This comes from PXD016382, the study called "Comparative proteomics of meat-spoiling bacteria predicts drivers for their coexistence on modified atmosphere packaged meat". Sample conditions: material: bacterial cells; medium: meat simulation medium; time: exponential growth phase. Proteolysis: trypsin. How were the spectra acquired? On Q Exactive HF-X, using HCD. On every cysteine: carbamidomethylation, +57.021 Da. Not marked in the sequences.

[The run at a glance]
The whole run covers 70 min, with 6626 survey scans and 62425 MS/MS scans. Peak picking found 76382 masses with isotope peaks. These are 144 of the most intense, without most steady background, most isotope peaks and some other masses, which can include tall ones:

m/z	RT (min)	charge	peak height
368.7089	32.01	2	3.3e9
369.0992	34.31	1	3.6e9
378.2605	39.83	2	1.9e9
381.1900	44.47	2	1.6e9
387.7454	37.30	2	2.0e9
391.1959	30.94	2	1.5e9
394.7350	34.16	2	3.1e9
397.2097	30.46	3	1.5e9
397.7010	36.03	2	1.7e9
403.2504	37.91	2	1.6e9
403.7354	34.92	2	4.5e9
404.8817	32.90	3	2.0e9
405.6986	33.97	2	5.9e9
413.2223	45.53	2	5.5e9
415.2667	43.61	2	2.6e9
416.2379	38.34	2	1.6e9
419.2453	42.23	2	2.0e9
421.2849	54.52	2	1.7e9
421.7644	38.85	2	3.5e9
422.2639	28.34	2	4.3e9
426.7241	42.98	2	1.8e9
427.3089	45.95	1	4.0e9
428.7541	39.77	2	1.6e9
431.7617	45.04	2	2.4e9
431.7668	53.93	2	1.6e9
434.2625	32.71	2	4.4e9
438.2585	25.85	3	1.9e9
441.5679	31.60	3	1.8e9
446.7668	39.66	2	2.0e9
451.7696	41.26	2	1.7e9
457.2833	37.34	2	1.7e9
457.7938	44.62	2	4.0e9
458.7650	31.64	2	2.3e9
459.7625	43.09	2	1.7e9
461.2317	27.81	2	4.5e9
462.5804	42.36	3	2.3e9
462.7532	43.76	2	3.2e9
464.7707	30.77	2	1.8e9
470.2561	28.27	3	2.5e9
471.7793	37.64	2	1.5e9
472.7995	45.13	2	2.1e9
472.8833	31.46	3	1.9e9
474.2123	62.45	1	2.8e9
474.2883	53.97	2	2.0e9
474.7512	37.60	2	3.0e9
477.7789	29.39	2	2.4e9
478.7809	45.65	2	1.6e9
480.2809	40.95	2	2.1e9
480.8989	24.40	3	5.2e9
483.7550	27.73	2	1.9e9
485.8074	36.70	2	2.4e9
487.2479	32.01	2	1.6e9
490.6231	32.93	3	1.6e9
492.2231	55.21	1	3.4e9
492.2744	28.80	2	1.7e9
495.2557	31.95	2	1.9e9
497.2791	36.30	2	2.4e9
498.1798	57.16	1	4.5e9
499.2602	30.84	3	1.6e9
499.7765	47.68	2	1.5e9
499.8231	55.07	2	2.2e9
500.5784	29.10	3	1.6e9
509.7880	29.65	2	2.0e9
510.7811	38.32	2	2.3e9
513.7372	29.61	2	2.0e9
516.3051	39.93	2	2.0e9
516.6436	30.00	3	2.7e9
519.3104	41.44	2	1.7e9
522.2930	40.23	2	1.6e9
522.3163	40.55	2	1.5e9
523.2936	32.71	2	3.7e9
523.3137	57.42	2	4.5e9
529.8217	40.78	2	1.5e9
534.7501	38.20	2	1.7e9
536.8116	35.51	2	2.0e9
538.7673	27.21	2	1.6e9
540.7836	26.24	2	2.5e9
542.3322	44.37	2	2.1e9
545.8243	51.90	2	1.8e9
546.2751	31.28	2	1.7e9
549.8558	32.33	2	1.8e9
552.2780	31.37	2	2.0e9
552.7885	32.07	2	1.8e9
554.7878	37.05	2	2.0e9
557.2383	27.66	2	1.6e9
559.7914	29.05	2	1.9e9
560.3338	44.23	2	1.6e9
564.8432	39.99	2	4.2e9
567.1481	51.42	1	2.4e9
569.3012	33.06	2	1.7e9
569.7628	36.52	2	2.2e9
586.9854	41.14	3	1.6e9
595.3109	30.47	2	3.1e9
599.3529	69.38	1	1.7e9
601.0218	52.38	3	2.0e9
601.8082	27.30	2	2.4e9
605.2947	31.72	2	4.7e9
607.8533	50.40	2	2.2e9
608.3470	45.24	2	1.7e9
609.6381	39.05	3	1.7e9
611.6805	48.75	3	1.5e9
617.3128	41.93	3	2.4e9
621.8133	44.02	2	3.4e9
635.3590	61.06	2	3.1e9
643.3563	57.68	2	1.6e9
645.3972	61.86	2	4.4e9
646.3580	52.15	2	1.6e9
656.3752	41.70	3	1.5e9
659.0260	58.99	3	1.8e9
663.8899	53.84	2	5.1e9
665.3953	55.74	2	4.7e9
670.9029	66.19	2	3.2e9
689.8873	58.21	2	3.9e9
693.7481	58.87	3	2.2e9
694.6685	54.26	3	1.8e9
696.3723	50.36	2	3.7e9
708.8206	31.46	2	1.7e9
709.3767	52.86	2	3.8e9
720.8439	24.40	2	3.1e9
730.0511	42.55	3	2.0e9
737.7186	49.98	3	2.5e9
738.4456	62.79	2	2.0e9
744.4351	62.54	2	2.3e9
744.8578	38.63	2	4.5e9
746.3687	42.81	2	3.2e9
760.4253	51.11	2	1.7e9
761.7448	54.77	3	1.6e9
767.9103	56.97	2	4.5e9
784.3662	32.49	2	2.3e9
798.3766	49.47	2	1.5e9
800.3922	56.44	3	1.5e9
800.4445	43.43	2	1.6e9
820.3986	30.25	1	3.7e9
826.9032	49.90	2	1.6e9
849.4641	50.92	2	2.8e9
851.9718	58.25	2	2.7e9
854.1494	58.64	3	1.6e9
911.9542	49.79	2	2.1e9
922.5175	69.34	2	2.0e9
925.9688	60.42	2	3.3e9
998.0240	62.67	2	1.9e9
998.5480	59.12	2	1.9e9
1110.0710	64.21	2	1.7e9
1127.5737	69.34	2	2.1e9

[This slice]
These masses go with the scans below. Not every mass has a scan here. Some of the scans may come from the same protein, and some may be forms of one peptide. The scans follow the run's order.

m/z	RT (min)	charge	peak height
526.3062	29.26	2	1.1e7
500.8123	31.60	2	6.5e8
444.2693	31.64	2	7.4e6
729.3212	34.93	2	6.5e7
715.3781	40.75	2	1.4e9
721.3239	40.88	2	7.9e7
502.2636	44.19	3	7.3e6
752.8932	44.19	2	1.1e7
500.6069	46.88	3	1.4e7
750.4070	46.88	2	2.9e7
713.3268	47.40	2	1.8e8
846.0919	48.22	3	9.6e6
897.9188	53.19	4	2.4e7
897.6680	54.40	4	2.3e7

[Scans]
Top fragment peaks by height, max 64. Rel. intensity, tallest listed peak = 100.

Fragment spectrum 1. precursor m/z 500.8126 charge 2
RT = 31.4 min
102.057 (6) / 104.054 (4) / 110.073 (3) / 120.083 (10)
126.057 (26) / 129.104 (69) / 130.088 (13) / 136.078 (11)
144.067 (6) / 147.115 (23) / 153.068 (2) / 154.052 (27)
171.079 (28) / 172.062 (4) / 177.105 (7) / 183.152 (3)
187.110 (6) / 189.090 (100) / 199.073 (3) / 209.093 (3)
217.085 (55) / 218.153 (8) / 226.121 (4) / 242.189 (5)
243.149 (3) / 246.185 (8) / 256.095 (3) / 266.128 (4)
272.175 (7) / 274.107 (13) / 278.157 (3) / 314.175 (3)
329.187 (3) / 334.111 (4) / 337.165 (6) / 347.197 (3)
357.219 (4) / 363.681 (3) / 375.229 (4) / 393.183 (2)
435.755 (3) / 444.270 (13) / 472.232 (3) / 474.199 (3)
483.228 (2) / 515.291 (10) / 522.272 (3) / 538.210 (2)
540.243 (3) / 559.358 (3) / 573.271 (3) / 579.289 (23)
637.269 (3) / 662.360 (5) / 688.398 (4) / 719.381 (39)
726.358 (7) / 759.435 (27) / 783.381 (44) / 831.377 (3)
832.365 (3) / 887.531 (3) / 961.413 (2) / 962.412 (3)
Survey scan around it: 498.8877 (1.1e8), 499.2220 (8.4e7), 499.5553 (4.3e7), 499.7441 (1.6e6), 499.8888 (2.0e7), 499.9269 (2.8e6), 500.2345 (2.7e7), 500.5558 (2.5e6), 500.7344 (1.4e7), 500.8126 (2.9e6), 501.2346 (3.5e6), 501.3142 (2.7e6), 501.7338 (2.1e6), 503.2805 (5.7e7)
Leading candidate: IKAELVEAK
Estimated probability: 90%
Other contenders: none
From: Trigger factor (tig, A0AAW9JRS1)
Annotation: {"y1 +K": 147.115, "y2 +A": 218.153, "y3 +E": 347.197, "y5 +LV": 559.358, "y6 +E": 688.398, "y7 +A": 759.435, "y8 +K": 887.531, "y8++": 444.270, "b2 +IK": 242.189, "y1-H2O": 129.104, "y1-NH3": 130.088, "y3-H2O": 329.187, "y8-NH3++": 435.755, "E immonium": 102.057}

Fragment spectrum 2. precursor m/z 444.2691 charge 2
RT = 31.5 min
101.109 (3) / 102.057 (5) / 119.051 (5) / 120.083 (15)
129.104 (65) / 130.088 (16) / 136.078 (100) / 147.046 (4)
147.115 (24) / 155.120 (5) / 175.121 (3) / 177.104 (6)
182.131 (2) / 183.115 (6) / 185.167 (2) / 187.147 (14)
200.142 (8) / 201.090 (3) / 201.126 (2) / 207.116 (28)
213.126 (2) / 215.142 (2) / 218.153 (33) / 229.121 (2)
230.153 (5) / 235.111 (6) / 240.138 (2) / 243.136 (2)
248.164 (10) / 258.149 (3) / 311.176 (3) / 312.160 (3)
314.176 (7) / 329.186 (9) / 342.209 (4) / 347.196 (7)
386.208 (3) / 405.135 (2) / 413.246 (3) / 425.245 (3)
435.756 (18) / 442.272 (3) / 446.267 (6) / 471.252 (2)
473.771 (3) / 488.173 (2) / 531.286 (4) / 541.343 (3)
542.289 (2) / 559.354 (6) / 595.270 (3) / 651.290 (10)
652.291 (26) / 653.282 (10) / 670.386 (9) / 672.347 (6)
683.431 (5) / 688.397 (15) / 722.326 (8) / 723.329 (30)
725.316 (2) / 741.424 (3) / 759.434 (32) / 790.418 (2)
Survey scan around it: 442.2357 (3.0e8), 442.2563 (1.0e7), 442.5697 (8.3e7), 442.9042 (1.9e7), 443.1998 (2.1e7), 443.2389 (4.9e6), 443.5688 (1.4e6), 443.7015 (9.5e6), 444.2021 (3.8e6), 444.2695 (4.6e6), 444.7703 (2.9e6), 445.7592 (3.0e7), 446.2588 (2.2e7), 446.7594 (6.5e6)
Compared with scan 1, this peptide measures about 113.09 Da lighter. The peaks in common include scan 1's y1, y2, y3, y5, y6 and y7.
Leading candidate: KAELVEAK
Estimated probability: 99%
Other contenders: none
From: Trigger factor (tig, A0AAW9JRS1)
Annotation: {"y1 +K": 147.115, "y2 +A": 218.153, "y3 +E": 347.196, "y4 +V": 446.267, "y5 +L": 559.354, "y6 +E": 688.397, "y7 +A": 759.434, "b2 +KA": 200.142, "b3 +E": 329.186, "b4 +L": 442.272, "b5 +V": 541.343, "b6 +E": 670.386, "b7 +A": 741.424, "y1-H2O": 129.104, "y1-NH3": 130.088, "y2-NH3": 201.126, "b2-H2O": 182.131, "b2-NH3": 183.115, "b3-H2O": 311.176, "b3-NH3": 312.160, "b4-NH3": 425.245, "b4-NH3++": 213.126, "a1": 101.109, "p-NH3++": 435.756, "int AEL": 314.176, "int ELV": 342.209, "int AELV": 413.246, "int ELVE": 471.252, "E immonium": 102.057}

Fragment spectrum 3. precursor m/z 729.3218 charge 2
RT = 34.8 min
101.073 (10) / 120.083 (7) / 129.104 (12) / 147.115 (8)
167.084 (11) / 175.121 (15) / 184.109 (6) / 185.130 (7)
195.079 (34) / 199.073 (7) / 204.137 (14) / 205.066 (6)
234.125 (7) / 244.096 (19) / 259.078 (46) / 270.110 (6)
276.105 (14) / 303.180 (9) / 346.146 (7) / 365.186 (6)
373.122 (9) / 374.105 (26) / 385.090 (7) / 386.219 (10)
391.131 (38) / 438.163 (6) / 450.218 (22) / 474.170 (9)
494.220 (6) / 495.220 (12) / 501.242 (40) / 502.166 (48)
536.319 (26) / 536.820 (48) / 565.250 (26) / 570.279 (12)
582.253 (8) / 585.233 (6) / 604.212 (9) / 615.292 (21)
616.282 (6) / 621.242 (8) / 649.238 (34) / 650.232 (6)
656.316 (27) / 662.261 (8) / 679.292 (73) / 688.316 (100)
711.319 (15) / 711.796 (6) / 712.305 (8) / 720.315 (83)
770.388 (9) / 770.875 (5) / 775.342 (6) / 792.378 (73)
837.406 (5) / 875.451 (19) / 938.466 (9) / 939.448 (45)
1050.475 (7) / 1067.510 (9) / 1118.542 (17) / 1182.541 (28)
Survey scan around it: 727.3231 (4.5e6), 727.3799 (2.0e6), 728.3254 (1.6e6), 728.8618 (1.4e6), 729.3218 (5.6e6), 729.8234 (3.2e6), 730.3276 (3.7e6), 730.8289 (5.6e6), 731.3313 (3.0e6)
Leading candidate: QM[Oxidation]DQFLNDM[Oxidation]QR
Estimated probability: 99%
Other contenders: none
From: Trigger factor (tig, A0AAW9JRS1)
Annotation: {"y1 +R": 175.121, "y2 +Q": 303.180, "y3 +M[Oxidation]": 450.218, "y4 +D": 565.250, "y5 +N": 679.292, "y6 +L": 792.378, "y7 +F": 939.448, "y8 +Q": 1067.510, "y9 +D": 1182.541, "b2 +QM[Oxidation]": 276.105, "b3 +D": 391.131, "y3-CH4SO": 386.219, "y5-CH4SO": 615.292, "y5-NH3": 662.261, "y7-CH4SO": 875.451, "y8-NH3": 1050.475, "y9-CH4SO": 1118.542, "b2-NH3": 259.078, "b3-H2O": 373.122, "b3-NH3": 374.105, "b4-NH3": 502.166, "b5-NH3": 649.238, "a1": 101.073, "p-H2O++": 720.315, "int DQ": 244.096, "F immonium": 120.083}

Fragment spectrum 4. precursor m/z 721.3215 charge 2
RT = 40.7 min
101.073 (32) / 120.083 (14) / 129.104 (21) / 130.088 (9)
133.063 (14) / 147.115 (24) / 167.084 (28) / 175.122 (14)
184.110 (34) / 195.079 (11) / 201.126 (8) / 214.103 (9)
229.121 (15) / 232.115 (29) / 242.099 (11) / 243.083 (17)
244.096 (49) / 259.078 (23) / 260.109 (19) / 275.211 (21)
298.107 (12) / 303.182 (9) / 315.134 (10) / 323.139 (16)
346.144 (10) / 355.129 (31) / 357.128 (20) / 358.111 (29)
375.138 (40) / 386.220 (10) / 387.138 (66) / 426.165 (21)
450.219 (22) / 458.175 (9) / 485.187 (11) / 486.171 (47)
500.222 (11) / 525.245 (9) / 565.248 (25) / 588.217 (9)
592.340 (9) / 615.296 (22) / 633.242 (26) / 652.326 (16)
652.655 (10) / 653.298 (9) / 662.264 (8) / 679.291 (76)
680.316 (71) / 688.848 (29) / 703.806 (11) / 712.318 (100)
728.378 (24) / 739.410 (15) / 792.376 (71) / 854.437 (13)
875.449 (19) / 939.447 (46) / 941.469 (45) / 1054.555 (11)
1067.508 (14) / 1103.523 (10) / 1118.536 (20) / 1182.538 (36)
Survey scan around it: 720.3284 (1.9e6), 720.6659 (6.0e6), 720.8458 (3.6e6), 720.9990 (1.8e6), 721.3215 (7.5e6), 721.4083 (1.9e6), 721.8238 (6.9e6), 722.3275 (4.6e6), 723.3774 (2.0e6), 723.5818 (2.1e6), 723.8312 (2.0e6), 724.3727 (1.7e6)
Against scan 3, this peptide measures about 16.00 Da lighter. The peaks in common include that scan's y2, y3, y4, y5, y6, y7, y8 and y9. Moved by the same mass: that scan's b2 to 260.109, b3 to 375.138.
Leading candidate: QMDQFLNDM[Oxidation]QR
Estimated probability: 99%
Other contenders: none
From: Trigger factor (tig, A0AAW9JRS1)
Annotation: {"y1 +R": 175.122, "y2 +Q": 303.182, "y3 +M[Oxidation]": 450.219, "y4 +D": 565.248, "y5 +N": 679.291, "y6 +L": 792.376, "y7 +F": 939.447, "y8 +Q": 1067.508, "y9 +D": 1182.538, "b2 +QM": 260.109, "b3 +D": 375.138, "y3-CH4SO": 386.220, "y5-CH4SO": 615.296, "y5-NH3": 662.264, "y6-CH4SO": 728.378, "y7-CH4SO": 875.449, "y9-CH4SO": 1118.536, "b2-H2O": 242.099, "b2-NH3": 243.083, "b3-H2O": 357.128, "b3-NH3": 358.111, "b4-H2O": 485.187, "b4-NH3": 486.171, "b5-NH3": 633.242, "a1": 101.073, "a2": 232.115, "p-H2O++": 712.318, "int DQ": 244.096, "F immonium": 120.083}
Probable co-eluting peptide: QMQLSDFTTDKK/2 at m/z 721.36, with y1 147.115, y2 275.211, y5 592.340, y6 739.410, y7 854.437, y8 941.469, y9 1054.555

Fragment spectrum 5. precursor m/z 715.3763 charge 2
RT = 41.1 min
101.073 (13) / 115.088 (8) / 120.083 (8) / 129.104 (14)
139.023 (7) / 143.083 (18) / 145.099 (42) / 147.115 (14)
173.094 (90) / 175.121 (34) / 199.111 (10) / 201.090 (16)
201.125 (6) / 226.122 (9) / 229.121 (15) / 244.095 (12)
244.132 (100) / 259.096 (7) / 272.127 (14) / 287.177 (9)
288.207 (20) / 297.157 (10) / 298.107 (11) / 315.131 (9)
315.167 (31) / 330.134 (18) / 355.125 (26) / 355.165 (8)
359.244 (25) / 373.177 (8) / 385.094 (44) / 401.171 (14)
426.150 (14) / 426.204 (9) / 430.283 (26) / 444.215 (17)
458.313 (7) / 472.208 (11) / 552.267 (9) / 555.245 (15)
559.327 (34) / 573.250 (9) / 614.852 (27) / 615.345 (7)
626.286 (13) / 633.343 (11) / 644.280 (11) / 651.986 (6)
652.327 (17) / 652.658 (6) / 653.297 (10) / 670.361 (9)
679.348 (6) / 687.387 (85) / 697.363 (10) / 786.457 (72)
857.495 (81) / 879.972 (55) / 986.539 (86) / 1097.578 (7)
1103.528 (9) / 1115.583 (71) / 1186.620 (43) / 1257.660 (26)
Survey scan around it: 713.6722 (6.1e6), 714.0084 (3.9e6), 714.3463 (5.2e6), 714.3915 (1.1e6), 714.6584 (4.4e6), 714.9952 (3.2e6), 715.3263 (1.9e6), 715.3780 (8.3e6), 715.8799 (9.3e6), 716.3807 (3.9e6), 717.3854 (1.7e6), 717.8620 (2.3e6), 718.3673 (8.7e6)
Leading candidate: TAAAEEAVQEAAIR
Estimated probability: 99%
Other contenders: none
From: Trigger factor (tig, A0AAW9JRS1)
Annotation: {"y1 +R": 175.121, "y2 +I": 288.207, "y3 +A": 359.244, "y4 +A": 430.283, "y5 +E": 559.327, "y6 +Q": 687.387, "y7 +V": 786.457, "y8 +A": 857.495, "y9 +E": 986.539, "y10 +E": 1115.583, "y11 +A": 1186.620, "y12 +A": 1257.660, "b2 +TA": 173.094, "b3 +A": 244.132, "b4 +A": 315.167, "b5 +E": 444.215, "y6-NH3": 670.361, "y10-H2O": 1097.578, "b3-H2O": 226.122, "b4-H2O": 297.157, "b5-H2O": 426.204, "b6-H2O": 555.245, "b7-H2O": 626.286, "a2": 145.099, "a4": 287.177, "int AA-CO": 115.088, "int AA": 143.083, "int AE": 201.090, "int EE": 259.096, "int AAE": 272.127, "int AEE": 330.134, "int AAEE": 401.171, "Q immonium": 101.073}

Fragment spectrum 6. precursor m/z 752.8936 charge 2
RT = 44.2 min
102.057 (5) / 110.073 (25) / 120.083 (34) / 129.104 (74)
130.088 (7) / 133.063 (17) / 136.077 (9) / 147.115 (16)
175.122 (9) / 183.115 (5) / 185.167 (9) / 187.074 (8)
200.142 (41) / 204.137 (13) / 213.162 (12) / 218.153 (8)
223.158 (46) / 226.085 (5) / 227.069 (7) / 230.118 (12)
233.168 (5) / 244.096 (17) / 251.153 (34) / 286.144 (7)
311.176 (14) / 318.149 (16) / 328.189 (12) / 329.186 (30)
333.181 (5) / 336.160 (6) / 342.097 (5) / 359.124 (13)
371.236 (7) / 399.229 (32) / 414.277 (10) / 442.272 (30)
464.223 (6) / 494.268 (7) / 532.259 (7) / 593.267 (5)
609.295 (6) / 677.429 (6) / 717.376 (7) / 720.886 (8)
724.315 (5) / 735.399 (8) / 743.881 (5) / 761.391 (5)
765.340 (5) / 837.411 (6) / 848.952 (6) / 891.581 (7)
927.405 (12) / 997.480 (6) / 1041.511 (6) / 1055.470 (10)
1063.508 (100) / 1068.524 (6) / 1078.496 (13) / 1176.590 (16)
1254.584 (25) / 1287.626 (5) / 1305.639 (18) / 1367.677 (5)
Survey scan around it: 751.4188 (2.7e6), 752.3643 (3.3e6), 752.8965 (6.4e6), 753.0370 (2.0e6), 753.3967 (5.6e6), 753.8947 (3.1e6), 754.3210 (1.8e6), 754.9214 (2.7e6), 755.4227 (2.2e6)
Leading candidate: AKELPELDDEFAK
Estimated probability: 99%
Other contenders: none
From: Trigger factor (tig, A0AAW9JRS1)
Annotation: {"y1 +K": 147.115, "y2 +A": 218.153, "y4 +EF": 494.268, "y5 +D": 609.295, "y7 +LD": 837.411, "y9 +PE": 1063.508, "y9++": 532.259, "y10 +L": 1176.590, "y11 +E": 1305.639, "y12++ +K": 717.376, "b2 +AK": 200.142, "b3 +E": 329.186, "b4 +L": 442.272, "b11": 1287.626, "y1-H2O": 129.104, "y1-NH3": 130.088, "b2-NH3": 183.115, "b3-H2O": 311.176, "a4": 414.277, "p-H2O++": 743.881, "int KEL": 371.236, "E immonium": 102.057, "F immonium": 120.083}
Probable co-eluting peptide: HIGEAGFSIEMEGK/2 at m/z 752.87, with y2 204.137, b2 251.153, y3 333.181, y4 464.223, y5 593.267, y9 997.480, b10 1041.511, y10 1068.524, y12 1254.584, y13 1367.677

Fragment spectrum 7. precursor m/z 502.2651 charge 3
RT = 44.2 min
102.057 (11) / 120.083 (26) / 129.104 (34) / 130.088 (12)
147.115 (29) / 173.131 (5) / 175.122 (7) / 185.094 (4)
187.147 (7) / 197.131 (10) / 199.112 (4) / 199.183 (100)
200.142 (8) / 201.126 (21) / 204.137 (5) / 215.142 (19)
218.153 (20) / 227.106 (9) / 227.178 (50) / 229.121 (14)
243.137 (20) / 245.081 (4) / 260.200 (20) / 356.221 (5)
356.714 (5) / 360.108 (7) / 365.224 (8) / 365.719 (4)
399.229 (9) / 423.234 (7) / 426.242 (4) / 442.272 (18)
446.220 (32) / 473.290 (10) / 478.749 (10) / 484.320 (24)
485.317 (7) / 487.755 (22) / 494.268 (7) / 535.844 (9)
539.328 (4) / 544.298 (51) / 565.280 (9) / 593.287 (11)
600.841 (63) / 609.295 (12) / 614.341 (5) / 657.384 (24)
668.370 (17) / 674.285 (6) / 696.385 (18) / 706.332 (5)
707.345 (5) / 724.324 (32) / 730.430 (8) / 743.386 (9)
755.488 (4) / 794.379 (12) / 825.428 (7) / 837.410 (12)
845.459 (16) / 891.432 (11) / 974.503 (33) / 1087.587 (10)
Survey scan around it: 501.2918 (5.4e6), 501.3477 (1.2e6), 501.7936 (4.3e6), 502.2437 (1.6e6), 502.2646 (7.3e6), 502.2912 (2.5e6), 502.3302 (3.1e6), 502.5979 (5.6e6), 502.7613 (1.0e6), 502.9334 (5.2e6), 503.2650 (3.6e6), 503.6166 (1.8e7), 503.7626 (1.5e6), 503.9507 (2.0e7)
Same neutral mass as scan 6, at another charge and at about the same time. Recurring here: that scan's b2, b4, y1, y2, y4, y5 and y7.
Leading candidate: AKELPELDDEFAK
Estimated probability: 99%
Other contenders: none
From: Trigger factor (tig, A0AAW9JRS1)
Annotation: {"y1 +K": 147.115, "y2 +A": 218.153, "y3 +F": 365.224, "y4 +E": 494.268, "y5 +D": 609.295, "y6 +D": 724.324, "y7 +L": 837.410, "b2 +AK": 200.142, "b4 +EL": 442.272, "b5 +P": 539.328, "b6 +E": 668.370, "y1-H2O": 129.104, "y1-NH3": 130.088, "y2-NH3": 201.126, "int DDE": 360.108, "E immonium": 102.057, "F immonium": 120.083}

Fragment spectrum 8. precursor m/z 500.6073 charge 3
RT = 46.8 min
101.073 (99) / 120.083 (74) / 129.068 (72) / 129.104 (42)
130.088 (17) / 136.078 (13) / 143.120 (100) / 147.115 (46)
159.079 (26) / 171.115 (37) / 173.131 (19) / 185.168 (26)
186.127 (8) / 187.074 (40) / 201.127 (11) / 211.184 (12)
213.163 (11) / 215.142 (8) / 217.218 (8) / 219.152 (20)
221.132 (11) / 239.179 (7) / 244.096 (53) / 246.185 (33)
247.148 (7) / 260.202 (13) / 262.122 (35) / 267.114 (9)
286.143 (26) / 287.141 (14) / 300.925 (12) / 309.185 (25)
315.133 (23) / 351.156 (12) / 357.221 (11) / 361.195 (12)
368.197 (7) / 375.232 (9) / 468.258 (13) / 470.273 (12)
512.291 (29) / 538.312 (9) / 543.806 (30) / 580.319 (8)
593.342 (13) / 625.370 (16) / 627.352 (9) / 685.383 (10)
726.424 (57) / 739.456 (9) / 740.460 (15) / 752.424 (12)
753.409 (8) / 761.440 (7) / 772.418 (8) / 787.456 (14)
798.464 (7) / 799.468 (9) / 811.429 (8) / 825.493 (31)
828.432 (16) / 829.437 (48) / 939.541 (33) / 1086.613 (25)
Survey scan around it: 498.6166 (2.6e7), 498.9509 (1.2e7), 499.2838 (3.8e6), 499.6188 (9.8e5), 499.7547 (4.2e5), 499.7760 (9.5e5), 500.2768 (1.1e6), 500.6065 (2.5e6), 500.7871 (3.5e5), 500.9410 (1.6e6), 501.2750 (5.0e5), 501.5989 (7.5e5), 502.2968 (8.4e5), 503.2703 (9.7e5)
Leading candidate: GADAVFNVTIHEVK
Estimated probability: 99%
Other contenders: none
From: Trigger factor (tig, A0AAW9JRS1)
Annotation: {"y1 +K": 147.115, "y2 +V": 246.185, "y3 +E": 375.232, "y4 +H": 512.291, "y5 +I": 625.370, "y6 +T": 726.424, "y7 +V": 825.493, "y8 +N": 939.541, "y8++": 470.273, "y9 +F": 1086.613, "y9++": 543.806, "y10++ +V": 593.342, "b2 +GA": 129.068, "b3 +D": 244.096, "b4 +A": 315.133, "y1-H2O": 129.104, "y1-NH3": 130.088, "y3-H2O": 357.221, "a2": 101.073, "a4": 287.141, "int AV-CO": 143.120, "int AD-CO": 159.079, "int AV": 171.115, "int VT-CO": 173.131, "int AD": 187.074, "int VT": 201.127, "int TI": 215.142, "int VF-CO": 219.152, "int VF": 247.148, "int FN": 262.122, "int HE": 267.114, "int DAV": 286.143, "int VFN": 361.195, "F immonium": 120.083}

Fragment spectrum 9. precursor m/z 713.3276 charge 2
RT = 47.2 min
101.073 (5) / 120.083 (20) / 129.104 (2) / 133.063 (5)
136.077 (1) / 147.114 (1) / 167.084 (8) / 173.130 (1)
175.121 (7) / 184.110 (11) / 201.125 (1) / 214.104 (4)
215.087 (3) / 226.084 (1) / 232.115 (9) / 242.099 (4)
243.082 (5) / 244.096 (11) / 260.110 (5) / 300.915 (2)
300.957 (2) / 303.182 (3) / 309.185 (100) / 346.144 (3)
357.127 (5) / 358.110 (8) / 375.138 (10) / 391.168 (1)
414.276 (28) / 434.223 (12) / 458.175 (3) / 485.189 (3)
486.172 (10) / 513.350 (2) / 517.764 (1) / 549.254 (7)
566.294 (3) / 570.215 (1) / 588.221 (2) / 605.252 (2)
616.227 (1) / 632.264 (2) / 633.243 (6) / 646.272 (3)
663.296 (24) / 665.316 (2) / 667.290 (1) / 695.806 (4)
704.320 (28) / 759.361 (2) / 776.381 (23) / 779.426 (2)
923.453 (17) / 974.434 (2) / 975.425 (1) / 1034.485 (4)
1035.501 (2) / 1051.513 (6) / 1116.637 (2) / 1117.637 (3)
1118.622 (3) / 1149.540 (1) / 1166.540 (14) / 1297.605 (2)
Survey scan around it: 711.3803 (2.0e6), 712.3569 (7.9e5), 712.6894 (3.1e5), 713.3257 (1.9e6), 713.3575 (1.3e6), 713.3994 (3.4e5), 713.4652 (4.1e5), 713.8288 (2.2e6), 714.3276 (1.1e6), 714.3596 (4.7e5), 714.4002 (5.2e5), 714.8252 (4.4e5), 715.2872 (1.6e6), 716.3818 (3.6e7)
Compared with scan 4, this peptide measures about 15.99 Da lighter. Recurring here: scan 4's b2, b3, y1 and y2. Moved by the same mass: that scan's y3 to 434.223, y4 to 549.254, y5 to 663.296, y6 to 776.381, y7 to 923.453.
Leading candidate: QMDQFLNDMQR
Estimated probability: 99%
Other contenders: none
From: Trigger factor (tig, A0AAW9JRS1)
Annotation: {"y1 +R": 175.121, "y2 +Q": 303.182, "y3 +M": 434.223, "y4 +D": 549.254, "y5 +N": 663.296, "y6 +L": 776.381, "y7 +F": 923.453, "y8 +Q": 1051.513, "y9 +D": 1166.540, "b2 +QM": 260.110, "b3 +D": 375.138, "y5-NH3": 646.272, "y6-NH3": 759.361, "y8-NH3": 1034.485, "b2-H2O": 242.099, "b2-NH3": 243.082, "b3-H2O": 357.127, "b3-NH3": 358.110, "b4-H2O": 485.189, "b4-NH3": 486.172, "b5-H2O": 632.264, "b5-NH3": 633.243, "a1": 101.073, "a2": 232.115, "p-H2O++": 704.320, "int DQ": 244.096, "int DQF": 391.168, "F immonium": 120.083}

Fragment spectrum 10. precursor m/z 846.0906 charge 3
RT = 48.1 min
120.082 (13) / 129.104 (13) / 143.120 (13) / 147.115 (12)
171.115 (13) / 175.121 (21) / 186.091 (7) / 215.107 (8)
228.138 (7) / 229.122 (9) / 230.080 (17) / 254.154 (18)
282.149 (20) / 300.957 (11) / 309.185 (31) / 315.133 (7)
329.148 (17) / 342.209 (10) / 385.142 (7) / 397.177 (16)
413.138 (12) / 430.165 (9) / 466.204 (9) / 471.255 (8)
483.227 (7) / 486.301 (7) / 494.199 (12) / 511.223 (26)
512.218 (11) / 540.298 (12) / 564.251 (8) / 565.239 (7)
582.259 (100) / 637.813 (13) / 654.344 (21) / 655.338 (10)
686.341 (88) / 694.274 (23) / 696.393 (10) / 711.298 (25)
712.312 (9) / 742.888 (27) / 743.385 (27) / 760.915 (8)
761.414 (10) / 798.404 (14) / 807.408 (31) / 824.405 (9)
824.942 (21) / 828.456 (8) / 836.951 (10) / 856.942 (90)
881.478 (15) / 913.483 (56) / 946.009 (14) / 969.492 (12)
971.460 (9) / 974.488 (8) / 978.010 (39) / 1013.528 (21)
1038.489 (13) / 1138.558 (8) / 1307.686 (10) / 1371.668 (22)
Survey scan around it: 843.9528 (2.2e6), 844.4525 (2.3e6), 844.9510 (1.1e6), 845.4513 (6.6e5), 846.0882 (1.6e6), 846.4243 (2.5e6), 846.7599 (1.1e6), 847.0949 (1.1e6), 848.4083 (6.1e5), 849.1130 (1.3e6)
Leading candidate: [Gln->pyro-Glu]-QAVDNAEIVELPHVM[Oxidation]VHDEVHR
Estimated probability: 99%
Other contenders: none
From: Trigger factor (tig, A0AAW9JRS1)
Annotation: {"y1 +R": 175.121, "y4 +EVH": 540.298, "y8": 1038.489, "y10++ +HV": 637.813, "y11 +P": 1371.668, "y11++": 686.341, "y12++ +L": 742.888, "y13++ +E": 807.408, "y14++ +V": 856.942, "y15++ +I": 913.483, "y16++ +E": 978.010, "y17++ +A": 1013.528, "b3 +[Gln->pyro-Glu]-QAV": 282.149, "b4 +D": 397.177, "b5 +N": 511.223, "b6 +A": 582.259, "b7 +E": 711.298, "y8-CH4SO": 974.488, "y11-CH4SO": 1307.686, "y11-CH4SO++": 654.344, "y13-H2O++": 798.404, "y14-CH4SO++": 824.942, "y16-CH4SO++": 946.009, "y16-NH3++": 969.492, "b5-NH3": 494.199, "b6-H2O": 564.251, "b6-NH3": 565.239, "b7-NH3": 694.274, "a3": 254.154, "a5": 483.227, "int AV-CO": 143.120, "int AV": 171.115, "int NA": 186.091, "int VD": 215.107, "int VE": 229.122, "int DN": 230.080, "int NAE": 315.133, "int VDN": 329.148, "int EIV": 342.209, "int DNAE": 430.165, "y12++ 13C": 743.385}

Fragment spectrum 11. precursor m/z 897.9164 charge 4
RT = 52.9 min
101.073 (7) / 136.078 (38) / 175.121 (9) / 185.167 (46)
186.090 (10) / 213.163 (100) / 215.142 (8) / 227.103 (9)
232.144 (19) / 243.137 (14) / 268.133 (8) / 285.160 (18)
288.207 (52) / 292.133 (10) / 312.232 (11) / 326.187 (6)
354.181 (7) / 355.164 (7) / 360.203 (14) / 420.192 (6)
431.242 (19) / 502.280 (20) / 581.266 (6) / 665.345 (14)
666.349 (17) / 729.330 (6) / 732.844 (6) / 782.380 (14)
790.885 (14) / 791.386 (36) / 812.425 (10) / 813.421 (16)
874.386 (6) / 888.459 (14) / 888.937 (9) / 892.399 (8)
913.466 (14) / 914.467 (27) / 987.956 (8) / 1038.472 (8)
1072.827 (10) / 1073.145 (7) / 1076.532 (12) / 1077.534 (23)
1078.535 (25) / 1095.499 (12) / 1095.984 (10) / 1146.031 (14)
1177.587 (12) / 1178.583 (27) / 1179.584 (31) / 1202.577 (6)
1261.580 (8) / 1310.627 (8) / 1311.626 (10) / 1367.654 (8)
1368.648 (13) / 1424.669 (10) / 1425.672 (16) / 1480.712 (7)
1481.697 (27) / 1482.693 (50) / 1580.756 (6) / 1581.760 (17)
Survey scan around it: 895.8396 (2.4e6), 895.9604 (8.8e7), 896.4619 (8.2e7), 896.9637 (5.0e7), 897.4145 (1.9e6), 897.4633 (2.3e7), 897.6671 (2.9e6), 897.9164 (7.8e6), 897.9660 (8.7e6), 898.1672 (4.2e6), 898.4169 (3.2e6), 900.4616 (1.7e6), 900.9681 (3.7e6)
Leading candidate: QGVSPEMYYQLTNTTEEDLHKQM[Oxidation]EEDADIR selected as M+2
Estimated probability: 85%
Other contenders: none
From: Trigger factor (tig, A0AAW9JRS1)
Annotation: {"y1 +R": 175.121, "y2 +I": 288.207, "y16++": 987.956, "y17++ +T": 1038.472, "y18++ +N": 1095.499, "y19++ +T": 1146.031, "b2 +QG": 186.090, "b3 +V": 285.160, "b7": 729.330, "b8 +Y": 892.399, "b3-NH3": 268.133, "b4-H2O": 354.181, "b4-NH3": 355.164, "b6-NH3": 581.266, "b8-H2O": 874.386, "a1": 101.073, "Y immonium": 136.078}

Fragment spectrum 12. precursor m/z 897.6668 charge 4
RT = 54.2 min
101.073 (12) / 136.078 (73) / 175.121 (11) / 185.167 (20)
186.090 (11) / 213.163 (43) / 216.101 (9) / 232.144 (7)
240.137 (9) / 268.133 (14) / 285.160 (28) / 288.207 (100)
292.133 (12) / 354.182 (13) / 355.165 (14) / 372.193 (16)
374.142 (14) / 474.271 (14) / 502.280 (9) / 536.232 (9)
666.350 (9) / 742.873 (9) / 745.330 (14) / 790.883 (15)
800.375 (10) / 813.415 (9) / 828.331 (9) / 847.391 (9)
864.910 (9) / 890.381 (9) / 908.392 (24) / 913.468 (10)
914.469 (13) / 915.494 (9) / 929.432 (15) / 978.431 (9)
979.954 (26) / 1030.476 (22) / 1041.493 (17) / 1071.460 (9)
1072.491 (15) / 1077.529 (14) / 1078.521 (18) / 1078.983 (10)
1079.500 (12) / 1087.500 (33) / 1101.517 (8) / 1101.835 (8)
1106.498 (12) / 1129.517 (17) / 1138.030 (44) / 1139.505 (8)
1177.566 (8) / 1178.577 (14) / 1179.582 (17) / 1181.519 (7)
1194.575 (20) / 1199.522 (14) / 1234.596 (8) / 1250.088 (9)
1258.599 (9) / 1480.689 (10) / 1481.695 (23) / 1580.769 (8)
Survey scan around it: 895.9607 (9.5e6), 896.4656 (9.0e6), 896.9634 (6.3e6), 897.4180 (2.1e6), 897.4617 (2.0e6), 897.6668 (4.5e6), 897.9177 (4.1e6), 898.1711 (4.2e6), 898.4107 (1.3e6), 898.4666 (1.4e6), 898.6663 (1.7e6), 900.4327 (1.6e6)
Leading candidate: QGVSPEM[Oxidation]YYQLTNTTEEDLHKQMEEDADIR selected as M+1
Estimated probability: 98%
Other contenders: none
From: Trigger factor (tig, A0AAW9JRS1)
Annotation: {"y1 +R": 175.121, "y2 +I": 288.207, "y4 +AD": 474.271, "y7 +EED": 847.391, "y8 +M": 978.431, "y9 +Q": 1106.498, "y10 +K": 1234.596, "y12++ +LH": 742.873, "y14++ +ED": 864.910, "y15++ +E": 929.432, "y16++ +T": 979.954, "y17++ +T": 1030.476, "y18++ +N": 1087.500, "y19++ +T": 1138.030, "y20++ +L": 1194.575, "y21++ +Q": 1258.599, "y26+++": 1072.491, "b2 +QG": 186.090, "b3 +V": 285.160, "b4 +S": 372.193, "b7 +PEM[Oxidation]": 745.330, "b8 +Y": 908.392, "b9 +Y": 1071.460, "b10 +Q": 1199.522, "y18-NH3++": 1078.983, "y19-NH3++": 1129.517, "y21-NH3++": 1250.088, "b3-NH3": 268.133, "b4-H2O": 354.182, "b4-NH3": 355.165, "b8-H2O": 890.381, "b10-H2O": 1181.519, "a1": 101.073, "int TN": 216.101, "int YQ": 292.133, "int PEM[Oxidation]": 374.142, "int PEM[Oxidation]YYQ": 828.331, "Y immonium": 136.078}

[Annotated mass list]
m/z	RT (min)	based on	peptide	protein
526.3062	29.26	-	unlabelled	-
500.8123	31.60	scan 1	IKAELVEAK	tig
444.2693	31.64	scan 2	KAELVEAK	tig
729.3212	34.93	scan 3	QM[Oxidation]DQFLNDM[Oxidation]QR	tig
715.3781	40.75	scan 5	TAAAEEAVQEAAIR	tig
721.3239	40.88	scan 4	QMDQFLNDM[Oxidation]QR	tig
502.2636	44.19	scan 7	AKELPELDDEFAK	tig
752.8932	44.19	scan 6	AKELPELDDEFAK	tig
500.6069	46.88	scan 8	GADAVFNVTIHEVK	tig
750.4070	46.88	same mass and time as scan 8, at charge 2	GADAVFNVTIHEVK	tig
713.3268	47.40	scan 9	QMDQFLNDMQR	tig
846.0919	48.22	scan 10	[Gln->pyro-Glu]-QAVDNAEIVELPHVM[Oxidation]VHDEVHR	tig
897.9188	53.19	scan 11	QGVSPEMYYQLTNTTEEDLHKQM[Oxidation]EEDADIR selected as M+2	tig
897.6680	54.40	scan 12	QGVSPEM[Oxidation]YYQLTNTTEEDLHKQMEEDADIR selected as M+1	tig

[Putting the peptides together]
- Scans 1, 2, 3, 4, 5, 6, 7, 8, 9, 10, 11 and 12: 8 peptides of Trigger factor (tig, A0AAW9JRS1). These scans cover residues 229-255 and 271-356 of its 426 residues.